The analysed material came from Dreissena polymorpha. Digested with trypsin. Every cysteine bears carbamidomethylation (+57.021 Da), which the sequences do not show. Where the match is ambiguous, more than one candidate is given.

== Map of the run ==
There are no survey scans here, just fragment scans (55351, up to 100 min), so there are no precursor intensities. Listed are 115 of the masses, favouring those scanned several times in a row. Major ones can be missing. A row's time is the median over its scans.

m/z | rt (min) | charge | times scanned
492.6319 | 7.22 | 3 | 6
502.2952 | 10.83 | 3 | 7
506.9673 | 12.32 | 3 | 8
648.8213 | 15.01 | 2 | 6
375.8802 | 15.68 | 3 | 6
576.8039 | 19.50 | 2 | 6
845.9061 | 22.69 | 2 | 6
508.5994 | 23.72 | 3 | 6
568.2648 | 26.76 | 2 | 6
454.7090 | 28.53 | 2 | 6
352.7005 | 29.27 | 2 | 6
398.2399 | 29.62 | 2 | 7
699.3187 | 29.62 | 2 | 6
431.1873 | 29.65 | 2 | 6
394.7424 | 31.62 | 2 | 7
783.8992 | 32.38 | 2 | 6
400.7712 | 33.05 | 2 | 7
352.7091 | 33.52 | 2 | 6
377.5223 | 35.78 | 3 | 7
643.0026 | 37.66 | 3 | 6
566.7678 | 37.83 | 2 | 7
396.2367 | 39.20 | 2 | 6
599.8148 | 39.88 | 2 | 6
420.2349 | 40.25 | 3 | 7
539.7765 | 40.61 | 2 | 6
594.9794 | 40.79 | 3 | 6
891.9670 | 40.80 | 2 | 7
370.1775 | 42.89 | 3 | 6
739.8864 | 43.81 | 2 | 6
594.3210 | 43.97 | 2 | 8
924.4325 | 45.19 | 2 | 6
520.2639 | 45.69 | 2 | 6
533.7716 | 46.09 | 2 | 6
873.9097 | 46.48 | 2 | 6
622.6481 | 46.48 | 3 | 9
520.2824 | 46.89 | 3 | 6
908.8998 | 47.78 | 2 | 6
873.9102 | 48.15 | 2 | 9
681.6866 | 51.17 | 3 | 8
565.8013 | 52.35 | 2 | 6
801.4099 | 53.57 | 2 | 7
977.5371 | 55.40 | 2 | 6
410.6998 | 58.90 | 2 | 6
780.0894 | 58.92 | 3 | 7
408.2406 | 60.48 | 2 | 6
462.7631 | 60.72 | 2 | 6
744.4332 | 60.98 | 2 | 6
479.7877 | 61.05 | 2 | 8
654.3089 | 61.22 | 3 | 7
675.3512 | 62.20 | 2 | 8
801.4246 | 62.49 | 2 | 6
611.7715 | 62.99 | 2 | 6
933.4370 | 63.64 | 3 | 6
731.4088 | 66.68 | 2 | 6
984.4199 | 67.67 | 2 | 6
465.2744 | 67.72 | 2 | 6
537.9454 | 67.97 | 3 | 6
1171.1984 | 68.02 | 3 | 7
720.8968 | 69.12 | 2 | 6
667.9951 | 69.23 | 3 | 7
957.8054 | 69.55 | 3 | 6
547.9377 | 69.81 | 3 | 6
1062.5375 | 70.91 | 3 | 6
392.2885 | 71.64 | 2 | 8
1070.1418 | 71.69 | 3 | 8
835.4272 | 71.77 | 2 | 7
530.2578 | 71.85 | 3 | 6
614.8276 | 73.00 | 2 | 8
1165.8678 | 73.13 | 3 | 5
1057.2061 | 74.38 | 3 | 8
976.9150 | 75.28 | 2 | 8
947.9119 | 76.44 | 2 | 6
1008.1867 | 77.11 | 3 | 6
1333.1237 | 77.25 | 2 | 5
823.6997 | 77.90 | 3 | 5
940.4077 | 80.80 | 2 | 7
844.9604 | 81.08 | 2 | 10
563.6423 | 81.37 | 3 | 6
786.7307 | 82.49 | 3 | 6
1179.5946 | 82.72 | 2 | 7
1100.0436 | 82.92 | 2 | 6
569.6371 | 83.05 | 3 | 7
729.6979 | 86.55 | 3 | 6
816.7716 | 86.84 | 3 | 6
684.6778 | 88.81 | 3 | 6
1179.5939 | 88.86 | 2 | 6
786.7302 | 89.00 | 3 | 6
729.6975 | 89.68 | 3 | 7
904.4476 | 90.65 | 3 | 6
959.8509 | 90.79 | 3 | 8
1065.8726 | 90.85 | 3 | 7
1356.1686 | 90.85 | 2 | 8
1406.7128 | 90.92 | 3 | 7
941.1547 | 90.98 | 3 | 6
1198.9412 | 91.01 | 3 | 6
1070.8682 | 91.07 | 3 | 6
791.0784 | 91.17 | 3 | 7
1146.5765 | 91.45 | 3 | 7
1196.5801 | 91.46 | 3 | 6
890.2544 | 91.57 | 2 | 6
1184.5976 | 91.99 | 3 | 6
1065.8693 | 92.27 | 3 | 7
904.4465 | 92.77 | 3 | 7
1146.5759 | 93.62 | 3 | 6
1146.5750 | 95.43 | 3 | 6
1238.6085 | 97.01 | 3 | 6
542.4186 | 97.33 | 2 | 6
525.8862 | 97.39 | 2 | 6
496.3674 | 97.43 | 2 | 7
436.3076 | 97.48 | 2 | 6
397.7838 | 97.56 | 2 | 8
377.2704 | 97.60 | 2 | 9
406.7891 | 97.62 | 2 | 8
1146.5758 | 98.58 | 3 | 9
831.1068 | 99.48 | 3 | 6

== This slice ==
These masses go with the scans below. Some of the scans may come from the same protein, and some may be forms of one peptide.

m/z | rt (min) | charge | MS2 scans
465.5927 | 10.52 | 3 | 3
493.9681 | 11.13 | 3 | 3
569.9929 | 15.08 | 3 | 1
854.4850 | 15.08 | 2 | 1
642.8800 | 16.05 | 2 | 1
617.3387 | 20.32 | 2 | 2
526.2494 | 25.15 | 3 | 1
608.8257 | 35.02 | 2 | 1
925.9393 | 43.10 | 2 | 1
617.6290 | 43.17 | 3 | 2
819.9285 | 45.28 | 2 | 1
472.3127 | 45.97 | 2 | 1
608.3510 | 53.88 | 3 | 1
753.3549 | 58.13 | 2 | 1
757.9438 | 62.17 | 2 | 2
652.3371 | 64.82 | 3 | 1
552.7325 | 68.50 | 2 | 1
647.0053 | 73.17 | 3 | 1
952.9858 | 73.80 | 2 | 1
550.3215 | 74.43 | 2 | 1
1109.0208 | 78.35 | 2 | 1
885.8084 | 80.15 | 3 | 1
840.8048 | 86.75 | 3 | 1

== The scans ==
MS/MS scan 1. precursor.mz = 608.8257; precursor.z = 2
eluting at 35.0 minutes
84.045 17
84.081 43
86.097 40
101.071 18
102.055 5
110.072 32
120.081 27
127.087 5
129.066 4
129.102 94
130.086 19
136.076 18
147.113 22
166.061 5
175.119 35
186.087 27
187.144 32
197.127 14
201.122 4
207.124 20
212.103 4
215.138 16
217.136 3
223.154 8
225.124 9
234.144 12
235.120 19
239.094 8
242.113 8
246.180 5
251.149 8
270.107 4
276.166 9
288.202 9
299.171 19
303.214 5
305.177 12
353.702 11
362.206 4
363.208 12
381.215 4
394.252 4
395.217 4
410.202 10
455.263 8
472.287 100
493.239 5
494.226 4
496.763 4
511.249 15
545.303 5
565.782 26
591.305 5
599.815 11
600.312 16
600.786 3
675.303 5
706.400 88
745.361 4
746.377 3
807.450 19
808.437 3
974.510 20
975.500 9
Ion assignments:
175.12  y1+ +R
276.17  y2+ +T
472.29  y4+ +PV
305.18  y5++ +H
706.40  y6+ +P
353.70  y6++
807.45  y7+ +T
496.76  y9++ +GQ
225.12  b2+ +(pyro)-QI
410.20  b4+ +GQ
511.25  b5+ +T
745.36  b7+ +PH
455.26  y4-NH3+
395.22  y7-H2O++
974.51  y9-H2O+
975.50  y9-NH3+
493.24  b5-H2O+
494.23  b5-NH3+
84.05  a1+
197.13  a2+
599.82  p-H2O++
600.31  p-NH3++
186.09  int(GQ)
201.12  int(VT)
207.12  int(PH-CO)
235.12  int(PH)
299.17  int(IGQ)
86.10  imm L/I
101.07  imm Q
110.07  imm H
Candidate: (pyro)-QIGQTPHPVTR
Probability: 99%
Source protein: Microtubule-associated protein futsch (DPMN_103399, A0A9D4H9P8)

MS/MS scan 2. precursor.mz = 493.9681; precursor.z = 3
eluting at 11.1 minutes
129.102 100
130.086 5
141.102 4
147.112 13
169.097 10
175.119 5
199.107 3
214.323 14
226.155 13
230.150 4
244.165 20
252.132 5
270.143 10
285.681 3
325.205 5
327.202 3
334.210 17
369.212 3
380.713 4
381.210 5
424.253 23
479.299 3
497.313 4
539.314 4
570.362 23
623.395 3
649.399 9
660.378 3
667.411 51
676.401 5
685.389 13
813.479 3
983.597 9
Ion assignments:
147.11  y1+ +K
244.17  y2+ +P
570.36  y5+ +PTK
285.68  y5++
667.41  y6+ +P
334.21  y6++
983.60  y9+ +STK
676.40  y13++
226.16  b2+ +KP
497.31  b5+ +ATV
685.39  b7+ +ST
813.48  b8+ +K
129.10  y1-H2O+
130.09  y1-NH3+
649.40  y6-H2O+
325.21  y6-H2O++
381.21  b4-NH3+
479.30  b5-H2O+
141.10  int(PA-CO)
169.10  int(PA)
199.11  int(PT)
230.15  int(TK)
252.13  int(PAT-H2O)
270.14  int(PAT)
327.20  int(TKP)
369.21  int(PATV)
424.25  int(TKPP)
Candidate: KPATVSTKPPTKPK
Probability: 99%
Source protein: Microtubule-associated protein futsch (DPMN_103399, A0A9D4H9P8)

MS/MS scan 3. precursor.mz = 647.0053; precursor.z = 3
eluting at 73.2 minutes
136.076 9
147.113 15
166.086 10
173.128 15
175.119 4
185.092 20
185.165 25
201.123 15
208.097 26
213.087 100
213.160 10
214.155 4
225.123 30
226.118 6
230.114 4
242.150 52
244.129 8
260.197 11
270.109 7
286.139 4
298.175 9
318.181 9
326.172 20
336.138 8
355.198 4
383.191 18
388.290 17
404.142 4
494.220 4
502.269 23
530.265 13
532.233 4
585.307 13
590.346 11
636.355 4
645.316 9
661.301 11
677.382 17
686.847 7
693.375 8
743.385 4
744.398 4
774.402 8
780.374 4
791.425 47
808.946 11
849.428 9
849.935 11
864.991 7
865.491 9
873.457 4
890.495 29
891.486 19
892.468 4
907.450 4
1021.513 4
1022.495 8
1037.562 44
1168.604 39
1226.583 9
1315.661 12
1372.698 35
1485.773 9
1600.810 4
Ion assignments:
147.11  y1+ +K
260.20  y2+ +I
388.29  y3+ +K
590.35  y5+ +SD
677.38  y6+ +S
791.43  y7+ +N
890.50  y8+ +V
1037.56  y9+ +F
1168.60  y10+ +M
1315.66  y11+ +F
1372.70  y12+ +G
686.85  y12++
1485.77  y13+ +I
743.39  y13++
1600.81  y14+ +D
849.43  y15++ +P
242.15  b2+ +IQ
774.40  y7-NH3+
873.46  y8-NH3+
225.12  b2-NH3+
214.16  a2+
185.09  int(PD-CO)
213.09  int(PD)
226.12  int(QP)
244.13  int(DK)
286.14  int(DIG)
318.18  int(IGF)
326.17  int(PDI)
336.14  int(GFM)
383.19  int(PDIG)
404.14  int(NSSD)
661.30  int(PDIGFM)
849.94  y15++ M+1
Candidate: IQPDIGFMFVNSSDKIK
Probability: 99%
Source protein: Microtubule-associated protein futsch (DPMN_103399, A0A9D4H9P8)

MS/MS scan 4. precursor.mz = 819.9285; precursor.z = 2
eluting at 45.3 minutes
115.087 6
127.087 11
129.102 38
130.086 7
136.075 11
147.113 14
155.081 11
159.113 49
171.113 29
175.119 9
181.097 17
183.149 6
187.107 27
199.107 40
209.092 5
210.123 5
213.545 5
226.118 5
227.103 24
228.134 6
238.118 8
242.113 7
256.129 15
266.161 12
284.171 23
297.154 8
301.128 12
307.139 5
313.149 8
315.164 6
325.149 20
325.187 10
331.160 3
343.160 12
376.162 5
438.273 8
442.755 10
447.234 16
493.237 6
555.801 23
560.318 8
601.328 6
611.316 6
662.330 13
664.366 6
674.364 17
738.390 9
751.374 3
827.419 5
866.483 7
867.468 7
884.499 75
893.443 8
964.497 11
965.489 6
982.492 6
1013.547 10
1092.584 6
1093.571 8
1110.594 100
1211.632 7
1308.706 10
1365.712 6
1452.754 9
Ion assignments:
147.11  y1+ +K
284.17  y2+ +H
447.23  y3+ +Y
560.32  y4+ +L
674.36  y5+ +N
884.50  y7+ +PI
442.76  y7++
1013.55  y8+ +E
1110.59  y9+ +P
555.80  y9++
1211.63  y10+ +T
1308.71  y11+ +P
1365.71  y12+ +G
1452.75  y13+ +S
187.11  b2+ +SV
331.16  b4+ +SG
965.49  b10+
129.10  y1-H2O+
130.09  y1-NH3+
266.16  y2-H2O+
867.47  y7-NH3+
1092.58  y9-H2O+
1093.57  y9-NH3+
256.13  b3-H2O+
313.15  b4-H2O+
159.11  a2+
127.09  int(GP-CO)
155.08  int(GP)
171.11  int(PT-CO)
181.10  int(PT-H2O)
199.11  int(PT)
209.09  int(PE-H2O)
227.10  int(PE)
228.13  int(IN)
242.11  int(SGP)
301.13  int(YH)
325.19  int(PIN)
343.16  int(SGPT)
438.27  int(PINL)
664.37  int(PEPINL)
738.39  int(PINLYH)
136.08  imm Y
Candidate: SVSGPTPEPINLYHK
Probability: 99%
Source protein: Microtubule-associated protein futsch (DPMN_103399, A0A9D4H9P8)

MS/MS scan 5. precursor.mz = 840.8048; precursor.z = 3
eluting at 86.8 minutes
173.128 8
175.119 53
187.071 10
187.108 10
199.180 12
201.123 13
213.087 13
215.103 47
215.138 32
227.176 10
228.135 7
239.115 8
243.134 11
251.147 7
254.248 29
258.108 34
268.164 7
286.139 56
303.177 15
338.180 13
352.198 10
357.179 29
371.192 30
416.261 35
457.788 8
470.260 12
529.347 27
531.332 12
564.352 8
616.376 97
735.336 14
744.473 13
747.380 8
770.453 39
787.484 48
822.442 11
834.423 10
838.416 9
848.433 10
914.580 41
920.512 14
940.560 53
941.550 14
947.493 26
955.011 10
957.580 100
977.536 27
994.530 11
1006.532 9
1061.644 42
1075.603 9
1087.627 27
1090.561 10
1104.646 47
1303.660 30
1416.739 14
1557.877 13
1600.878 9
Ion assignments:
175.12  y1+ +R
303.18  y2+ +Q
416.26  y3+ +L
529.35  y4+ +L
616.38  y5+ +S
787.48  y6+ +K(carb)
957.58  y8+ +GL
1104.65  y9+ +F
1600.88  y14+
215.10  b2+ +VD
286.14  b3+ +A
357.18  b4+ +A
470.26  b5+ +L
920.51  b9+
977.54  b10+ +G
1303.66  b13+ +PDN
1416.74  b14+ +L
770.45  y6-NH3+
940.56  y8-NH3+
1087.63  y9-NH3+
187.11  a2+
173.13  int(VT-CO)
187.07  int(DA)
199.18  int(LL-CO)
201.12  int(VT)
213.09  int(PD)
227.18  int(LL)
228.14  int(NL)
239.12  int(TH)
251.15  int(HL)
258.11  int(DAA)
268.16  int(LGP)
338.18  int(VTH)
352.20  int(THL)
371.19  int(DAAL)
Candidate: VDAALVTHLGPDNLFGLK(carb)SLLQR
Probability: 90%
Source protein: Microtubule-associated protein futsch (DPMN_103399, A0A9D4H9P8)

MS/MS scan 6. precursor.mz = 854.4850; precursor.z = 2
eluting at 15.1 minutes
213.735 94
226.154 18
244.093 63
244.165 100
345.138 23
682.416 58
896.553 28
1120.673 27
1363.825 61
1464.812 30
Ion assignments:
244.17  y2+ +PK
896.55  y8+
1363.83  y12+
682.42  y12++
244.09  b2+ +NE
345.14  b3+ +T
1464.81  b13+
226.15  y2-H2O+
Candidate: NETPIEKPKKEVAPK
Probability: 90%
Source protein: Microtubule-associated protein futsch (DPMN_103399, A0A9D4H9P8)

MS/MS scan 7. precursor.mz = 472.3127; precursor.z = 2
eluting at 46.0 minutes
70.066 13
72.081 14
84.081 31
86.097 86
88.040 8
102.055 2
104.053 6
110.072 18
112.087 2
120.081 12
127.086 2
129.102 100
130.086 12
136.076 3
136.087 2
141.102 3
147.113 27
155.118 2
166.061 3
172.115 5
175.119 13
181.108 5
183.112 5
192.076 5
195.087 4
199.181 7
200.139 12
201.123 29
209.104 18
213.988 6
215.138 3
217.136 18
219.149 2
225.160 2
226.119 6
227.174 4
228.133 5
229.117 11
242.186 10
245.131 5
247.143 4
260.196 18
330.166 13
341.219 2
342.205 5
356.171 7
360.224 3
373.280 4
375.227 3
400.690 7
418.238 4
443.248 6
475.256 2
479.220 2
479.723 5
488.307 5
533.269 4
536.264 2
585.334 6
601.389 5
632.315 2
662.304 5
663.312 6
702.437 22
Ion assignments:
147.11  y1+ +K
260.20  y2+ +L
373.28  y3+ +I
488.31  y4+ +D
601.39  y5+ +L
702.44  y6+ +T
242.19  b2+ +LK
129.10  y1-H2O+
130.09  y1-NH3+
225.16  b2-NH3+
330.17  int(TLD)
443.25  int(TLDI)
84.08  imm K-NH3
86.10  imm L/I
88.04  imm D
Candidate: LKTLDILK
Probability: 99%
Source protein: Microtubule-associated protein futsch (DPMN_103399, A0A9D4H9P8)

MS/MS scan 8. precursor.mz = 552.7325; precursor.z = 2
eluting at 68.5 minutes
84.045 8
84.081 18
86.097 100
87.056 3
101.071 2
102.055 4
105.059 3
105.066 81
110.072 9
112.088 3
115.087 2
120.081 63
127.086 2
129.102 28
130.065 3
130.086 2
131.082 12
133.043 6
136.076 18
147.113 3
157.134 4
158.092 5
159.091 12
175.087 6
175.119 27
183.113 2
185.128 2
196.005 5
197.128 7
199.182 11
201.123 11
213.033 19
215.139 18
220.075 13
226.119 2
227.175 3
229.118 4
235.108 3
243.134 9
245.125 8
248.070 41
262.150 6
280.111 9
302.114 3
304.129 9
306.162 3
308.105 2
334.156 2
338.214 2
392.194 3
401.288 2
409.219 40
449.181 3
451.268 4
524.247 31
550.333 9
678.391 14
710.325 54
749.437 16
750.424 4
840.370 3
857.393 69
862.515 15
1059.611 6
Ion assignments:
175.12  y1+ +R
262.15  y2+ +S
409.22  y3+ +F
524.25  y4+ +D
710.33  y5+ +W
857.39  y6+ +F
248.07  b2+ +SC
158.09  y1-NH3+
245.13  y2-NH3+
392.19  y3-NH3+
840.37  y6-NH3+
220.08  a2+
235.11  int(FS)
280.11  int(CF-CO)
302.11  int(WD)
306.16  int(FW-CO)
308.11  int(CF)
334.16  int(FW)
449.18  int(FWD)
112.09  imm R-NH3
120.08  imm F
133.04  imm C(cam)
159.09  imm W
Candidate: SCFWDFSR
Probability: 99%
Source protein: Microtubule-associated protein futsch (DPMN_103399, A0A9D4H9P8)

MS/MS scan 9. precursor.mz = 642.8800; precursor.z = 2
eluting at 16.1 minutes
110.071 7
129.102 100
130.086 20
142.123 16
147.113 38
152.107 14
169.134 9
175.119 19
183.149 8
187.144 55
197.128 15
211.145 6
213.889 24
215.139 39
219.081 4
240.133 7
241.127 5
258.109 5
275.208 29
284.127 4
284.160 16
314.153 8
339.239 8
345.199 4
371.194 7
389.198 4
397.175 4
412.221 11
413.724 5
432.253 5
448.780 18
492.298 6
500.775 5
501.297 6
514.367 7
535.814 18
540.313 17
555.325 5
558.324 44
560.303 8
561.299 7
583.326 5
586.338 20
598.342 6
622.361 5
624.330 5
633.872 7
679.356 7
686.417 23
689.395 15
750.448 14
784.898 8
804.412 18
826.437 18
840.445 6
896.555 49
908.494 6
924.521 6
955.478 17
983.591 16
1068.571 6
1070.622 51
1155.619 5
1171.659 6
Ion assignments:
147.11  y1+ +K
275.21  y2+ +K
558.32  y5+ +GPE
686.42  y6+ +K
896.56  y8+ +PI
448.78  y8++
983.59  y9+ +S
492.30  y9++
1070.62  y10+ +S
535.81  y10++
1171.66  y11+ +T
586.34  y11++
215.14  b2+ +LT
389.20  b4+ +SS
129.10  y1-H2O+
130.09  y1-NH3+
540.31  y5-H2O+
197.13  b2-H2O+
284.16  b3-H2O+
371.19  b4-H2O+
432.25  b9-H2O++
187.14  a2+
633.87  p-H2O++
183.15  int(PI-CO)
211.15  int(PI)
339.24  int(PIK)
412.22  int(KGPE)
Candidate: LTSSPIKGPEKK
Probability: 99%
Source protein: Microtubule-associated protein futsch (DPMN_103399, A0A9D4H9P8)

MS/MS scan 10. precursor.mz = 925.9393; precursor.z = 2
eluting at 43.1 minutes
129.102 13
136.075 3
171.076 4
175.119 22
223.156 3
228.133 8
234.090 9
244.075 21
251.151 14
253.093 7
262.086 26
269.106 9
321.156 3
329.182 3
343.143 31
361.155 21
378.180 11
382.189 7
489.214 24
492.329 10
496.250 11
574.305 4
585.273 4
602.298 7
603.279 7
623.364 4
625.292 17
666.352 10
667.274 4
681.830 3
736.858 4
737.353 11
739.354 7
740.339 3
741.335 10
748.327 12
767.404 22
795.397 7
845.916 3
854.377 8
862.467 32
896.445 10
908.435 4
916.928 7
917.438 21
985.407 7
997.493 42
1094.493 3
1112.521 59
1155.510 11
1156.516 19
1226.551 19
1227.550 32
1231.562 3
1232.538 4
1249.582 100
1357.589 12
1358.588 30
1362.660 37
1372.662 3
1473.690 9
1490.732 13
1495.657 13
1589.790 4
Ion assignments:
175.12  y1+ +R
496.25  y4+ +SAY
666.35  y6+ +GL
767.40  y7+ +T
896.45  y8+ +E
997.49  y9+ +T
1112.52  y10+ +D
1249.58  y11+ +H
625.29  y11++
1362.66  y12+ +L
681.83  y12++
1490.73  y13+ +Q
1589.79  y14+ +V
795.40  y14++
845.92  y15++ +T
262.09  b2+ +CT
361.16  b3+ +V
489.21  b4+ +Q
602.30  b5+ +L
739.35  b6+ +H
854.38  b7+ +D
321.16  y2-NH3+
1231.56  y11-H2O+
1232.54  y11-NH3+
1473.69  y13-NH3+
736.86  y13-H2O++
737.35  y13-NH3++
244.08  b2-H2O+
343.14  b3-H2O+
585.27  b5-NH3+
234.09  a2+
574.31  a5+
916.93  p-H2O++
917.44  p-NH3++
223.16  int(LH-CO)
228.13  int(VQ)
251.15  int(LH)
253.09  int(HD)
329.18  int(TVQ)
136.08  imm Y
Candidate: CTVQLHDTETGLSAYR
Probability: 99%
Source protein: Microtubule-associated protein futsch (DPMN_103399, A0A9D4H9P8)

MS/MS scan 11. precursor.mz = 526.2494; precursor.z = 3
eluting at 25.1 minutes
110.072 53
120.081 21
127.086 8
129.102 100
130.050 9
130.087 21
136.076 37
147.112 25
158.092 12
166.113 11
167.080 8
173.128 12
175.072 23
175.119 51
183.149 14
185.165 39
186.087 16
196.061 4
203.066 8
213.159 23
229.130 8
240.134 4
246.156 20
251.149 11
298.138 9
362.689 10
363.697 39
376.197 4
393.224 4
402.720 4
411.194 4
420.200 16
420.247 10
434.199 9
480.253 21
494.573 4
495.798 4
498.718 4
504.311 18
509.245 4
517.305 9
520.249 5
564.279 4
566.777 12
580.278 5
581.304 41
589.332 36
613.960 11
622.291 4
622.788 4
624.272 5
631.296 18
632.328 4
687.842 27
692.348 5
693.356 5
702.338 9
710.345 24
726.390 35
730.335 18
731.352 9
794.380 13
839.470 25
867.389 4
Ion assignments:
175.12  y1+ +R
246.16  y2+ +A
393.22  y3+ +F
480.25  y4+ +S
581.30  y5+ +T
710.35  y6+ +E
566.78  y9++ +REH
631.30  y10++ +E
687.84  y11++ +L
731.35  y12++ +S
203.07  b2+ +DS
730.34  b6+
867.39  b7+ +H
434.20  b7++
498.72  b8++ +E
158.09  y1-NH3+
229.13  y2-NH3+
376.20  y3-NH3+
564.28  y5-NH3+
692.35  y6-H2O+
622.29  y10-H2O++
622.79  y10-NH3++
298.14  b3-H2O+
175.07  a2+
702.34  a6+
520.25  p-H2O+++
110.07  imm H
120.08  imm F
Candidate: DSLEREHETSFAR
Probability: 99%
Source protein: Microtubule-associated protein futsch (DPMN_103399, A0A9D4H9P8)

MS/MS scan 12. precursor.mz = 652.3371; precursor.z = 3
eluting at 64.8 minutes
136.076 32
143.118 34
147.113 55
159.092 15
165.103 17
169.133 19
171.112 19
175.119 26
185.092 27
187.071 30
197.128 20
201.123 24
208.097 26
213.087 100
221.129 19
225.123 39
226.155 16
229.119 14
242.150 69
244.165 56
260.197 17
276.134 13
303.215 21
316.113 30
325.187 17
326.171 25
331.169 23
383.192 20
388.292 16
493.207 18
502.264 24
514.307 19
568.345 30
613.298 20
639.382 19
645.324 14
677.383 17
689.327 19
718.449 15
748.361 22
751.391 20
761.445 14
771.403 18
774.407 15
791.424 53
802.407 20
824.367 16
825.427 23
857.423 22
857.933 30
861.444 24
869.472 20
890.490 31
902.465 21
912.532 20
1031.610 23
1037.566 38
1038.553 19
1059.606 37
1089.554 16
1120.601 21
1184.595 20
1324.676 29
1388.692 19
Compared with scan 3, the neutral mass is about 16.00 Da heavier. Recurring here: scan 3's b2+, y1+, y2+, y3+, y6+, y7+, y8+ and y9+. Shifted by that mass, divided by the ion's charge: scan 3's y10+ to 1184.60, y12+ to 1388.69, y13++ to 751.39, y15++ to 857.42.
Ion assignments:
147.11  y1+ +K
260.20  y2+ +I
388.29  y3+ +K
677.38  y6+ +SSD
791.42  y7+ +N
890.49  y8+ +V
1037.57  y9+ +F
1184.60  y10+ +M(ox)
1388.69  y12+ +GF
751.39  y13++ +I
857.42  y15++ +PD
242.15  b2+ +IQ
771.40  b7+
774.41  y7-NH3+
1120.60  y10-CH4SO+
825.43  y15-CH4SO++
225.12  b2-NH3+
326.17  int(PDI)
383.19  int(PDIG)
Candidate: IQPDIGFM(ox)FVNSSDKIK
Probability: 99%
Source protein: Microtubule-associated protein futsch (DPMN_103399, A0A9D4H9P8)

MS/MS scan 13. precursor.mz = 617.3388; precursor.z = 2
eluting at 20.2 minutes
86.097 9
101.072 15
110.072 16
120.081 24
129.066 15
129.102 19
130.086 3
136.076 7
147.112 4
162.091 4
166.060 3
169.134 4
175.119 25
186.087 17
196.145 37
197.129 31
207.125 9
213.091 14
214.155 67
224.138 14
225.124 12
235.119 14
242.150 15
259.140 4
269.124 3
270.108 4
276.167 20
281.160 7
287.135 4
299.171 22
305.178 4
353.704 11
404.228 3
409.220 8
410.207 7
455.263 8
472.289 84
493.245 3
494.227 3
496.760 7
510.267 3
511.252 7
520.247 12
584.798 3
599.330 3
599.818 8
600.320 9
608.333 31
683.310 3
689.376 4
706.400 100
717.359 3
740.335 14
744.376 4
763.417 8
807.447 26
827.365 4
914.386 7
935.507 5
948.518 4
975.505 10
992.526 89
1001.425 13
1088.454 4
Against scan 1, this peptide measures about 17.03 Da heavier. Recurring here: scan 1's y1+, y2+, y4+, y5++, y6+, y6++ and y7+. Shifted by that mass: scan 1's b2+ to 242.15.
Ion assignments:
175.12  y1+ +R
276.17  y2+ +T
472.29  y4+ +PV
305.18  y5++ +H
706.40  y6+ +P
353.70  y6++
807.45  y7+ +T
404.23  y7++
935.51  y8+ +Q
992.53  y9+ +G
242.15  b2+ +QI
299.17  b3+ +G
259.14  y2-NH3+
455.26  y4-NH3+
689.38  y6-NH3+
975.51  y9-NH3+
224.14  b2-H2O+
225.12  b2-NH3+
281.16  b3-H2O+
409.22  b4-H2O+
410.21  b4-NH3+
510.27  b5-H2O+
511.25  b5-NH3+
744.38  b7-H2O+
101.07  a1+
214.16  a2+
608.33  p-H2O++
169.13  int(PV-CO)
186.09  int(GQ)
197.13  int(PV)
207.13  int(PH-CO)
235.12  int(PH)
269.12  int(GQT-H2O)
287.14  int(GQT)
86.10  imm L/I
110.07  imm H
Candidate: QIGQTPHPVTR
Probability: 99%
Source protein: Microtubule-associated protein futsch (DPMN_103399, A0A9D4H9P8)
Probably co-isolated: FSSSSGYGGGSSR/2 at m/z 618.27, with y6+ 520.25, y7+ 683.31, y8+ 740.34, y9+ 827.37, y11+ 1001.43, y12+ 1088.45

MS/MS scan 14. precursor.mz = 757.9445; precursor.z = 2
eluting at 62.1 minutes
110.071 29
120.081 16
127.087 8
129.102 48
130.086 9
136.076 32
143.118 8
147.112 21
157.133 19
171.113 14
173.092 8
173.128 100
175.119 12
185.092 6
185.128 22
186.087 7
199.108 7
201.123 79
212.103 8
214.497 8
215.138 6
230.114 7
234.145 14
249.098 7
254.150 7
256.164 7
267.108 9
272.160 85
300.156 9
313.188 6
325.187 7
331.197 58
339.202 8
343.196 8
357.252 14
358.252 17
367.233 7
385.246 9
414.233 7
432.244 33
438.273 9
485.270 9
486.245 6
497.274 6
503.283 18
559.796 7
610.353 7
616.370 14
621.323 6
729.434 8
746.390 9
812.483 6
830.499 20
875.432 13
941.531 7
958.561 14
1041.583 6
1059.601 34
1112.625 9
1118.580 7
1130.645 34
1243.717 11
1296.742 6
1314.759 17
Ion assignments:
147.11  y1+ +K
234.15  y2+ +S
331.20  y3+ +P
432.24  y4+ +T
503.28  y5+ +A
616.37  y6+ +L
830.50  y8+ +TL
958.56  y9+ +Q
1059.60  y10+ +T
1130.65  y11+ +A
1243.72  y12+ +L
1314.76  y13+ +A
201.12  b2+ +TV
272.16  b3+ +A
385.25  b4+ +L
129.10  y1-H2O+
130.09  y1-NH3+
313.19  y3-H2O+
414.23  y4-H2O+
485.27  y5-H2O+
812.48  y8-H2O+
941.53  y9-NH3+
1041.58  y10-H2O+
1112.63  y11-H2O+
1296.74  y13-H2O+
254.15  b3-H2O+
367.23  b4-H2O+
438.27  b5-H2O+
173.13  a2+
357.25  a4+
143.12  int(VA-CO)
157.13  int(AL-CO)
171.11  int(VA)
173.09  int(AT)
185.09  int(PS)
185.13  int(AL)
199.11  int(TP)
212.10  int(TQ-H2O)
215.14  int(TL)
230.11  int(TQ)
256.16  int(ALA)
325.19  int(QTL-H2O)
343.20  int(QTL)
Candidate: TVALATQTLLATPSK
Probability: 99%
Source protein: Microtubule-associated protein futsch (DPMN_103399, A0A9D4H9P8)

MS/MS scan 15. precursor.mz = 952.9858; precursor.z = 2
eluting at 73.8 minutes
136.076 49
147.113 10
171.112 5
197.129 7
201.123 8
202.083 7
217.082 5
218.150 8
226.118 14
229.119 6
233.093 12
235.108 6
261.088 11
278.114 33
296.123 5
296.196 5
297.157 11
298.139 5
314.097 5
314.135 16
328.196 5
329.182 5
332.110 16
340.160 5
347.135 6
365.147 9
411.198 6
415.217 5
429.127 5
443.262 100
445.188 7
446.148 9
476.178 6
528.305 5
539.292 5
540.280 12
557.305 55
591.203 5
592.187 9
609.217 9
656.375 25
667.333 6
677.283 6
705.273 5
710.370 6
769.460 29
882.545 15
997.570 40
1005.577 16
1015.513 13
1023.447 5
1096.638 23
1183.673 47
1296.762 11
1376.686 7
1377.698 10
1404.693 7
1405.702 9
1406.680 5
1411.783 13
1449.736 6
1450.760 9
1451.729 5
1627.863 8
Ion assignments:
147.11  y1+ +K
218.15  y2+ +A
443.26  y4+ +PQ
557.31  y5+ +N
656.38  y6+ +V
769.46  y7+ +L
882.55  y8+ +I
997.57  y9+ +D
1096.64  y10+ +V
1183.67  y11+ +S
1296.76  y12+ +L
1411.78  y13+ +D
1627.86  y15+ +SE
278.11  b2+ +YN
365.15  b3+ +S
609.22  b5+ +ED
201.12  y2-NH3+
328.20  y3-H2O+
329.18  y3-NH3+
540.28  y5-NH3+
261.09  b2-NH3+
347.14  b3-H2O+
476.18  b4-H2O+
591.20  b5-H2O+
592.19  b5-NH3+
705.27  b6-NH3+
202.08  int(NS)
217.08  int(SE)
226.12  int(PQ)
229.12  int(DL)
297.16  int(PQA)
314.10  int(SED-H2O)
332.11  int(SED)
340.16  int(NPQ)
411.20  int(NPQA)
415.22  int(DLSV)
136.08  imm Y
Candidate: YNSEDLSVDILVNPQAK
Probability: 99%
Source protein: Microtubule-associated protein futsch (DPMN_103399, A0A9D4H9P8)

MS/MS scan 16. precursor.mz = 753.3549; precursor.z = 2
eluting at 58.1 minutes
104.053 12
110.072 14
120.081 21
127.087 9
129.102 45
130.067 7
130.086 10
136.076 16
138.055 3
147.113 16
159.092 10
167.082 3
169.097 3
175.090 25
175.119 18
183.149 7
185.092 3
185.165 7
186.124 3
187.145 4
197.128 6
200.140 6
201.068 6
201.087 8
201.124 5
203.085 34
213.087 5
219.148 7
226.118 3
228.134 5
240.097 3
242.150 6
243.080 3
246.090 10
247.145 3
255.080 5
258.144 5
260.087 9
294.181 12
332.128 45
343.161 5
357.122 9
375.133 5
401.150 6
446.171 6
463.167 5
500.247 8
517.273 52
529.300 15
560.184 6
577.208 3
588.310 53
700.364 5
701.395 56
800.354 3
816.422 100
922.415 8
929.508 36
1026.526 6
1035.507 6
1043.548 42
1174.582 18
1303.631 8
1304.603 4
Ion assignments:
175.12  y1+ +R
517.27  y5+
588.31  y6+ +A
701.40  y7+ +I
816.42  y8+ +D
929.51  y9+ +I
1043.55  y10+ +N
1174.58  y11+ +M
1303.63  y12+ +E
203.09  b2+ +MA
332.13  b3+ +E
463.17  b4+ +M
577.21  b5+ +N
500.25  y5-NH3+
1026.53  y10-NH3+
560.18  b5-NH3+
175.09  a2+
167.08  int(PS-H2O)
169.10  int(AP)
185.09  int(PS)
200.14  int(NI-CO)
201.09  int(AE)
228.13  int(NI)
246.09  int(MN)
343.16  int(NID)
357.12  int(EMN-H2O)
375.13  int(EMN)
446.17  int(AEMN)
104.05  imm M
Candidate: MAEMNIDIAPSASR
Probability: 99%
Source protein: Microtubule-associated protein futsch (DPMN_103399, A0A9D4H9P8)

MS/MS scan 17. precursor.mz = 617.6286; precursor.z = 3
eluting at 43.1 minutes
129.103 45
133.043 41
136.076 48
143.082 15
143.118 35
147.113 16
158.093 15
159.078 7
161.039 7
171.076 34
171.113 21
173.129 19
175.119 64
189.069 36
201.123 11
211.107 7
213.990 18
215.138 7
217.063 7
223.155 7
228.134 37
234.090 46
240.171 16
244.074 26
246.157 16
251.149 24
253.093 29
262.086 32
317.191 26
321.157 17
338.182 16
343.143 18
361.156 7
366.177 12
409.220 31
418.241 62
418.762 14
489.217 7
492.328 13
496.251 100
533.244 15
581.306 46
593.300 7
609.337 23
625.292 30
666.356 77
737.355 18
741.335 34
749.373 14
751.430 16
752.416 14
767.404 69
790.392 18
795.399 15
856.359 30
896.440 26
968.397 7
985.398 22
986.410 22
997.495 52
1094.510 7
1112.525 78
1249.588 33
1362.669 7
The same neutral mass as scan 10, in a different charge state and at about the same time. Shared peaks include scan 10's y7+, y8+, y9+, y10+, y11+, y11++, y12+ and y14++.
Ion assignments:
175.12  y1+ +R
338.18  y2+ +Y
409.22  y3+ +A
496.25  y4+ +S
609.34  y5+ +L
666.36  y6+ +G
767.40  y7+ +T
896.44  y8+ +E
997.50  y9+ +T
1112.53  y10+ +D
1249.59  y11+ +H
625.29  y11++
1362.67  y12+ +L
795.40  y14++ +VQ
262.09  b2+ +CT
361.16  b3+ +V
489.22  b4+ +Q
158.09  y1-NH3+
321.16  y2-NH3+
1094.51  y10-H2O+
737.36  y13-NH3++
244.07  b2-H2O+
343.14  b3-H2O+
133.04  a1+
234.09  a2+
143.12  int(GL-CO)
159.08  int(TG)
171.11  int(GL)
173.13  int(TV-CO)
201.12  int(TV)
223.16  int(LH-CO)
228.13  int(VQ)
251.15  int(LH)
253.09  int(HD)
366.18  int(LHD)
136.08  imm Y
Candidate: CTVQLHDTETGLSAYR
Probability: 99%
Source protein: Microtubule-associated protein futsch (DPMN_103399, A0A9D4H9P8)
Probably co-isolated: KLLHMAGIEDCYTAAR/3 at m/z 616.98, with y2+ 246.16, y3+ 317.19, y4+ 418.24, b4+ 492.33, y5+ 581.31, y6+ 741.34, b7+ 751.43, y7+ 856.36

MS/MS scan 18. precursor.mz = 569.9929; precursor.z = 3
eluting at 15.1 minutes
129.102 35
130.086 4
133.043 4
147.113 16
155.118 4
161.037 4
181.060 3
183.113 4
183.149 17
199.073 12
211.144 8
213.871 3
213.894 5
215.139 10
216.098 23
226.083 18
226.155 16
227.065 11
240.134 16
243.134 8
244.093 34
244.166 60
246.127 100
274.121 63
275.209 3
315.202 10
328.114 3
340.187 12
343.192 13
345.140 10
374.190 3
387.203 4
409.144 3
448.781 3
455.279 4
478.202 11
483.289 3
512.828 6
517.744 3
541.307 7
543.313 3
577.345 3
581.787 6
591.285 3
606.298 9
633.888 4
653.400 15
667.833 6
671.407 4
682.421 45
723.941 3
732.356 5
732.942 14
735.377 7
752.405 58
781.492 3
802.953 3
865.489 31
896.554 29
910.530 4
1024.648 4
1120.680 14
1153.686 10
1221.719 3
The same neutral mass as scan 6, at another charge and at about the same time. The peaks in common include that scan's b2+, b3+, y2+, y8+ and y12++.
Ion assignments:
147.11  y1+ +K
244.17  y2+ +P
315.20  y3+ +A
543.31  y5+ +EV
671.41  y6+ +K
896.55  y8+ +PK
448.78  y8++
1024.65  y9+ +K
512.83  y9++
1153.69  y10+ +E
577.35  y10++
633.89  y11++ +I
682.42  y12++ +P
455.28  y12+++
732.94  y13++ +T
244.09  b2+ +NE
345.14  b3+ +T
129.10  y1-H2O+
130.09  y1-NH3+
226.16  y2-H2O+
653.40  y6-H2O+
781.49  y7-H2O+
723.94  y13-H2O++
226.08  b2-H2O+
227.07  b2-NH3+
328.11  b3-NH3+
216.10  a2+
340.19  int(PIE)
483.29  int(EKPK)
Candidate: NETPIEKPKKEVAPK
Probability: 99%
Source protein: Microtubule-associated protein futsch (DPMN_103399, A0A9D4H9P8)
Probably co-isolated: CIIPNHEKK/2 at m/z 569.81, with b2+ 274.12, y2+ 275.21, b3+ 387.20, y4+ 541.31, y6+ 752.41, y7+ 865.49

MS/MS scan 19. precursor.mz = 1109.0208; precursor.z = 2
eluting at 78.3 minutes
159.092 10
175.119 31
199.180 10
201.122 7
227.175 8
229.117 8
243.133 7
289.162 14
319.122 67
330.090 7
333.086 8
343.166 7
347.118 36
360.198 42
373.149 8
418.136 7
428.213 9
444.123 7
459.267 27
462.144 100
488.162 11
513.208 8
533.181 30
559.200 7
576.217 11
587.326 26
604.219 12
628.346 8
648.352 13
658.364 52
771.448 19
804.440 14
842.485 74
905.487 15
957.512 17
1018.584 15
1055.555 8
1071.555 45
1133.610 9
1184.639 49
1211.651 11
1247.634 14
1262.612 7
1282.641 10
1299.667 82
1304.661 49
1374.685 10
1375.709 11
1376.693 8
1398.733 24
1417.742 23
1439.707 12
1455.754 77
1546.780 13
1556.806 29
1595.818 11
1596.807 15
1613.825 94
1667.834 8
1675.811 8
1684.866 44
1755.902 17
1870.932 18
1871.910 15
Ion assignments:
175.12  y1+ +R
289.16  y2+ +N
360.20  y3+ +A
459.27  y4+ +V
587.33  y5+ +Q
658.36  y6+ +A
771.45  y7+ +L
842.49  y8+ +A
957.51  y9+ +D
1071.56  y10+ +N
1184.64  y11+ +I
1299.67  y12+ +D
1398.73  y13+ +V
1455.75  y14+ +G
1556.81  y15+ +T
1613.83  y16+ +G
1684.87  y17+ +A
1755.90  y18+ +A
1870.93  y19+ +D
347.12  b2+ +CW
462.14  b3+ +D
533.18  b4+ +A
604.22  b5+ +A
1282.64  y12-NH3+
1595.82  y16-H2O+
1596.81  y16-NH3+
1667.83  y17-NH3+
319.12  a2+
201.12  int(DI-CO)
229.12  int(DI)
373.15  int(WDA)
159.09  imm W
Candidate: CWDAAGTGVDINDALAQVANR
Probability: 99%
Source protein: Microtubule-associated protein futsch (DPMN_103399, A0A9D4H9P8)

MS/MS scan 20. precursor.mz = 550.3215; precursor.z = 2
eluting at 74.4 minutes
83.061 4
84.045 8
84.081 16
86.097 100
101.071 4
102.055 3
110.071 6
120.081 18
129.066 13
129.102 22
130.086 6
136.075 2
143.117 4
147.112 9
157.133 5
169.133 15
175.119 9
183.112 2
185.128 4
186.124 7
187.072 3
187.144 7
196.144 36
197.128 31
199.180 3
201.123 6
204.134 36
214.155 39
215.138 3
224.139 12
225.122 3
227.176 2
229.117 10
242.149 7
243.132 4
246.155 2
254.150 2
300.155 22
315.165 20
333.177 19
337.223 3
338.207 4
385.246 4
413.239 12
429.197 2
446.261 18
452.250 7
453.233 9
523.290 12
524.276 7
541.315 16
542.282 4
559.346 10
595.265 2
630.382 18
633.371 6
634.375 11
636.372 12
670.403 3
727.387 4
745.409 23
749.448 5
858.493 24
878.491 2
Ion assignments:
147.11  y1+ +K
204.13  y2+ +G
333.18  y3+ +E
446.26  y4+ +L
559.35  y5+ +L
630.38  y6+ +A
745.41  y7+ +D
858.49  y8+ +L
242.15  b2+ +QI
129.10  y1-H2O+
130.09  y1-NH3+
186.12  y2-H2O+
315.17  y3-H2O+
224.14  b2-H2O+
225.12  b2-NH3+
337.22  b3-H2O+
338.21  b3-NH3+
452.25  b4-H2O+
453.23  b4-NH3+
523.29  b5-H2O+
524.28  b5-NH3+
636.37  b6-H2O+
878.49  b8-H2O+
101.07  a1+
214.16  a2+
541.32  p-H2O++
157.13  int(AL-CO)
185.13  int(AL)
187.07  int(DA)
199.18  int(IL-CO)
201.12  int(LD-CO)
215.14  int(LE-CO)
227.18  int(IL)
229.12  int(LD)
243.13  int(LE)
300.16  int(LDA)
413.24  int(ILDA)
84.05  imm E-H2O
84.08  imm K-NH3
86.10  imm L/I
102.06  imm E
Candidate: QILDALLEGK
Probability: 99%
Source protein: Microtubule-associated protein futsch (DPMN_103399, A0A9D4H9P8)

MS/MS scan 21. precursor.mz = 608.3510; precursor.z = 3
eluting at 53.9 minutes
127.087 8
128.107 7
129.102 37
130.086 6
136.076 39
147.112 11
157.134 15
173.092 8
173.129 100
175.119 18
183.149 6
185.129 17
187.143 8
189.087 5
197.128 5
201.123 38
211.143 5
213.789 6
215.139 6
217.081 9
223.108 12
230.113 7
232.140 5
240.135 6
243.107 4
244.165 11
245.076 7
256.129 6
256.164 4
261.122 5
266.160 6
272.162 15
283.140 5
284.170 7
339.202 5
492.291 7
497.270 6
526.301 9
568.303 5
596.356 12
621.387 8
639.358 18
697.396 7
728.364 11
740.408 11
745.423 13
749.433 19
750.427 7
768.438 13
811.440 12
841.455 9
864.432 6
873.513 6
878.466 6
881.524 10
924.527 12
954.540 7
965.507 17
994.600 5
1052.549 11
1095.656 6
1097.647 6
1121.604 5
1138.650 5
Ion assignments: none made
Candidate: unassigned

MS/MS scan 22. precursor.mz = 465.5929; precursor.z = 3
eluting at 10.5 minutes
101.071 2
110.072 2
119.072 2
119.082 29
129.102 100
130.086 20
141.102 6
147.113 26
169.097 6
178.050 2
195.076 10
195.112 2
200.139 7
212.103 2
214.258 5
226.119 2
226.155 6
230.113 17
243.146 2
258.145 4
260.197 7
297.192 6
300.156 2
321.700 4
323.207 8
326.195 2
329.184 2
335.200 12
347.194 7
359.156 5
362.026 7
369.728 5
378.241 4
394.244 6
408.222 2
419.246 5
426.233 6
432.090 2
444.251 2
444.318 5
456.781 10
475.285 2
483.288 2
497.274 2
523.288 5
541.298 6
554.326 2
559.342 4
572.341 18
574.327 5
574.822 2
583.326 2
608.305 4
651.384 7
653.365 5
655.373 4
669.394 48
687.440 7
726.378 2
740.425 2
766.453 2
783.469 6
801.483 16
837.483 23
Ion assignments:
147.11  y1+ +K
347.19  y3+ +AE
475.29  y4+ +K
572.34  y5+ +P
669.39  y6+ +P
335.20  y6++
740.43  y7+ +A
837.48  y8+ +P
419.25  y8++
483.29  y9++ +K
583.33  y11++ +EA
230.11  b2+ +TQ
359.16  b3+ +E
726.38  b7+
129.10  y1-H2O+
130.09  y1-NH3+
258.15  y2-H2O+
329.18  y3-H2O+
554.33  y5-H2O+
651.38  y6-H2O+
326.20  y6-H2O++
574.33  y11-H2O++
574.82  y11-NH3++
212.10  b2-H2O+
141.10  int(PA-CO)
169.10  int(PA)
195.11  int(PP)
200.14  int(AK)
226.16  int(KP)
297.19  int(AKP)
323.21  int(PPK)
394.24  int(KPAP)
426.23  int(EAKP)
523.29  int(PPKAE)
101.07  imm Q
Candidate: TQEAKPAPPKAEK
Probability: 99%
Source protein: Microtubule-associated protein futsch (DPMN_103399, A0A9D4H9P8)

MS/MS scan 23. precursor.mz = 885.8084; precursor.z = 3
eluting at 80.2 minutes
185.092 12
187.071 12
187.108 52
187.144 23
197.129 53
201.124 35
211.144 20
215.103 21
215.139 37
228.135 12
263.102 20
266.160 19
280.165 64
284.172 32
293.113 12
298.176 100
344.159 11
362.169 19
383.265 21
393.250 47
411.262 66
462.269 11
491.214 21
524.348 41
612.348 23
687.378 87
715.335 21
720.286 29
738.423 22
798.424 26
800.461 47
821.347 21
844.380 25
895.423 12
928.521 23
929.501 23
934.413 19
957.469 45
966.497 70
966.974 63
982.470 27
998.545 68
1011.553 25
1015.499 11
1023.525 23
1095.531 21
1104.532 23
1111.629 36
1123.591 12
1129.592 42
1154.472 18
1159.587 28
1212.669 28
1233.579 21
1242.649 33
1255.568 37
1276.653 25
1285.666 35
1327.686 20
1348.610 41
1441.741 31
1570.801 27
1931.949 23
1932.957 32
Ion assignments:
284.17  y2+ +HK
612.35  y5+ +NTL
798.42  y6+ +W
998.55  y8+ +IS
1111.63  y9+ +L
1212.67  y10+ +T
1327.69  y11+ +D
1441.74  y12+ +N
1570.80  y13+ +E
1931.95  y16+ +PTY
201.12  b2+ +SL
298.18  b3+ +P
266.16  y2-H2O+
957.47  y16-H2O++
280.17  b3-H2O+
344.16  int(PTY-H2O)
362.17  int(PTY)
411.26  int(LPVT)
491.21  int(PTYE)
524.35  int(PVTII)
720.29  int(PTYEND)
1932.96  y16+ M+1
Candidate: SLPVTIIPTYENDTLISWNTLHK
Probability: 99%
Source protein: Microtubule-associated protein futsch (DPMN_103399, A0A9D4H9P8)

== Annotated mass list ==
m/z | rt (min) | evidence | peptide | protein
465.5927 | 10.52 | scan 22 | TQEAKPAPPKAEK | Microtubule-associated protein futsch (A0A9D4H9P8)
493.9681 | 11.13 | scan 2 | KPATVSTKPPTKPK | Microtubule-associated protein futsch (A0A9D4H9P8)
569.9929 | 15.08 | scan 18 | NETPIEKPKKEVAPK | Microtubule-associated protein futsch (A0A9D4H9P8)
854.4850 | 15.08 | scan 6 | NETPIEKPKKEVAPK | Microtubule-associated protein futsch (A0A9D4H9P8)
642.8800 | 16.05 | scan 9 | LTSSPIKGPEKK | Microtubule-associated protein futsch (A0A9D4H9P8)
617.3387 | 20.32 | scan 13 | QIGQTPHPVTR | Microtubule-associated protein futsch (A0A9D4H9P8)
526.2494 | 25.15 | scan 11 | DSLEREHETSFAR | Microtubule-associated protein futsch (A0A9D4H9P8)
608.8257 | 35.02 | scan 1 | (pyro)-QIGQTPHPVTR | Microtubule-associated protein futsch (A0A9D4H9P8)
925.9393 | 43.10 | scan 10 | CTVQLHDTETGLSAYR | Microtubule-associated protein futsch (A0A9D4H9P8)
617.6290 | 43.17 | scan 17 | CTVQLHDTETGLSAYR | Microtubule-associated protein futsch (A0A9D4H9P8)
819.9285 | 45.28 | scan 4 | SVSGPTPEPINLYHK | Microtubule-associated protein futsch (A0A9D4H9P8)
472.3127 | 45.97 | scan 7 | LKTLDILK | Microtubule-associated protein futsch (A0A9D4H9P8)
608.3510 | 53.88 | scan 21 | no label | -
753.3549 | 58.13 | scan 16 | MAEMNIDIAPSASR | Microtubule-associated protein futsch (A0A9D4H9P8)
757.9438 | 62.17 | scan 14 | TVALATQTLLATPSK | Microtubule-associated protein futsch (A0A9D4H9P8)
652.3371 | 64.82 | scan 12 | IQPDIGFM(ox)FVNSSDKIK | Microtubule-associated protein futsch (A0A9D4H9P8)
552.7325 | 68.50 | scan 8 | SCFWDFSR | Microtubule-associated protein futsch (A0A9D4H9P8)
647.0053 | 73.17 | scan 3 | IQPDIGFMFVNSSDKIK | Microtubule-associated protein futsch (A0A9D4H9P8)
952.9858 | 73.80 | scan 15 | YNSEDLSVDILVNPQAK | Microtubule-associated protein futsch (A0A9D4H9P8)
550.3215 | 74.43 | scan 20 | QILDALLEGK | Microtubule-associated protein futsch (A0A9D4H9P8)
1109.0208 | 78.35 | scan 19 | CWDAAGTGVDINDALAQVANR | Microtubule-associated protein futsch (A0A9D4H9P8)
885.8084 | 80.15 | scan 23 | SLPVTIIPTYENDTLISWNTLHK | Microtubule-associated protein futsch (A0A9D4H9P8)
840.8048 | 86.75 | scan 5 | VDAALVTHLGPDNLFGLK(carb)SLLQR | Microtubule-associated protein futsch (A0A9D4H9P8)

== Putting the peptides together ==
- Scans 1, 2, 3, 4, 5, 6, 7, 8, 9, 10, 11, 12, 13, 14, 15, 16, 17, 18, 19, 20, 22 and 23: 18 peptides of Microtubule-associated protein futsch (DPMN_103399, A0A9D4H9P8). These scans cover residues 3-23, 49-80, 236-243, 248-270, 276-292, 322-347, 431-438, 454-467, 476-490, 526-538, 573-584, 1139-1151, 1558-1567, 1574-1596 and 1599-1628 of its 1631 residues.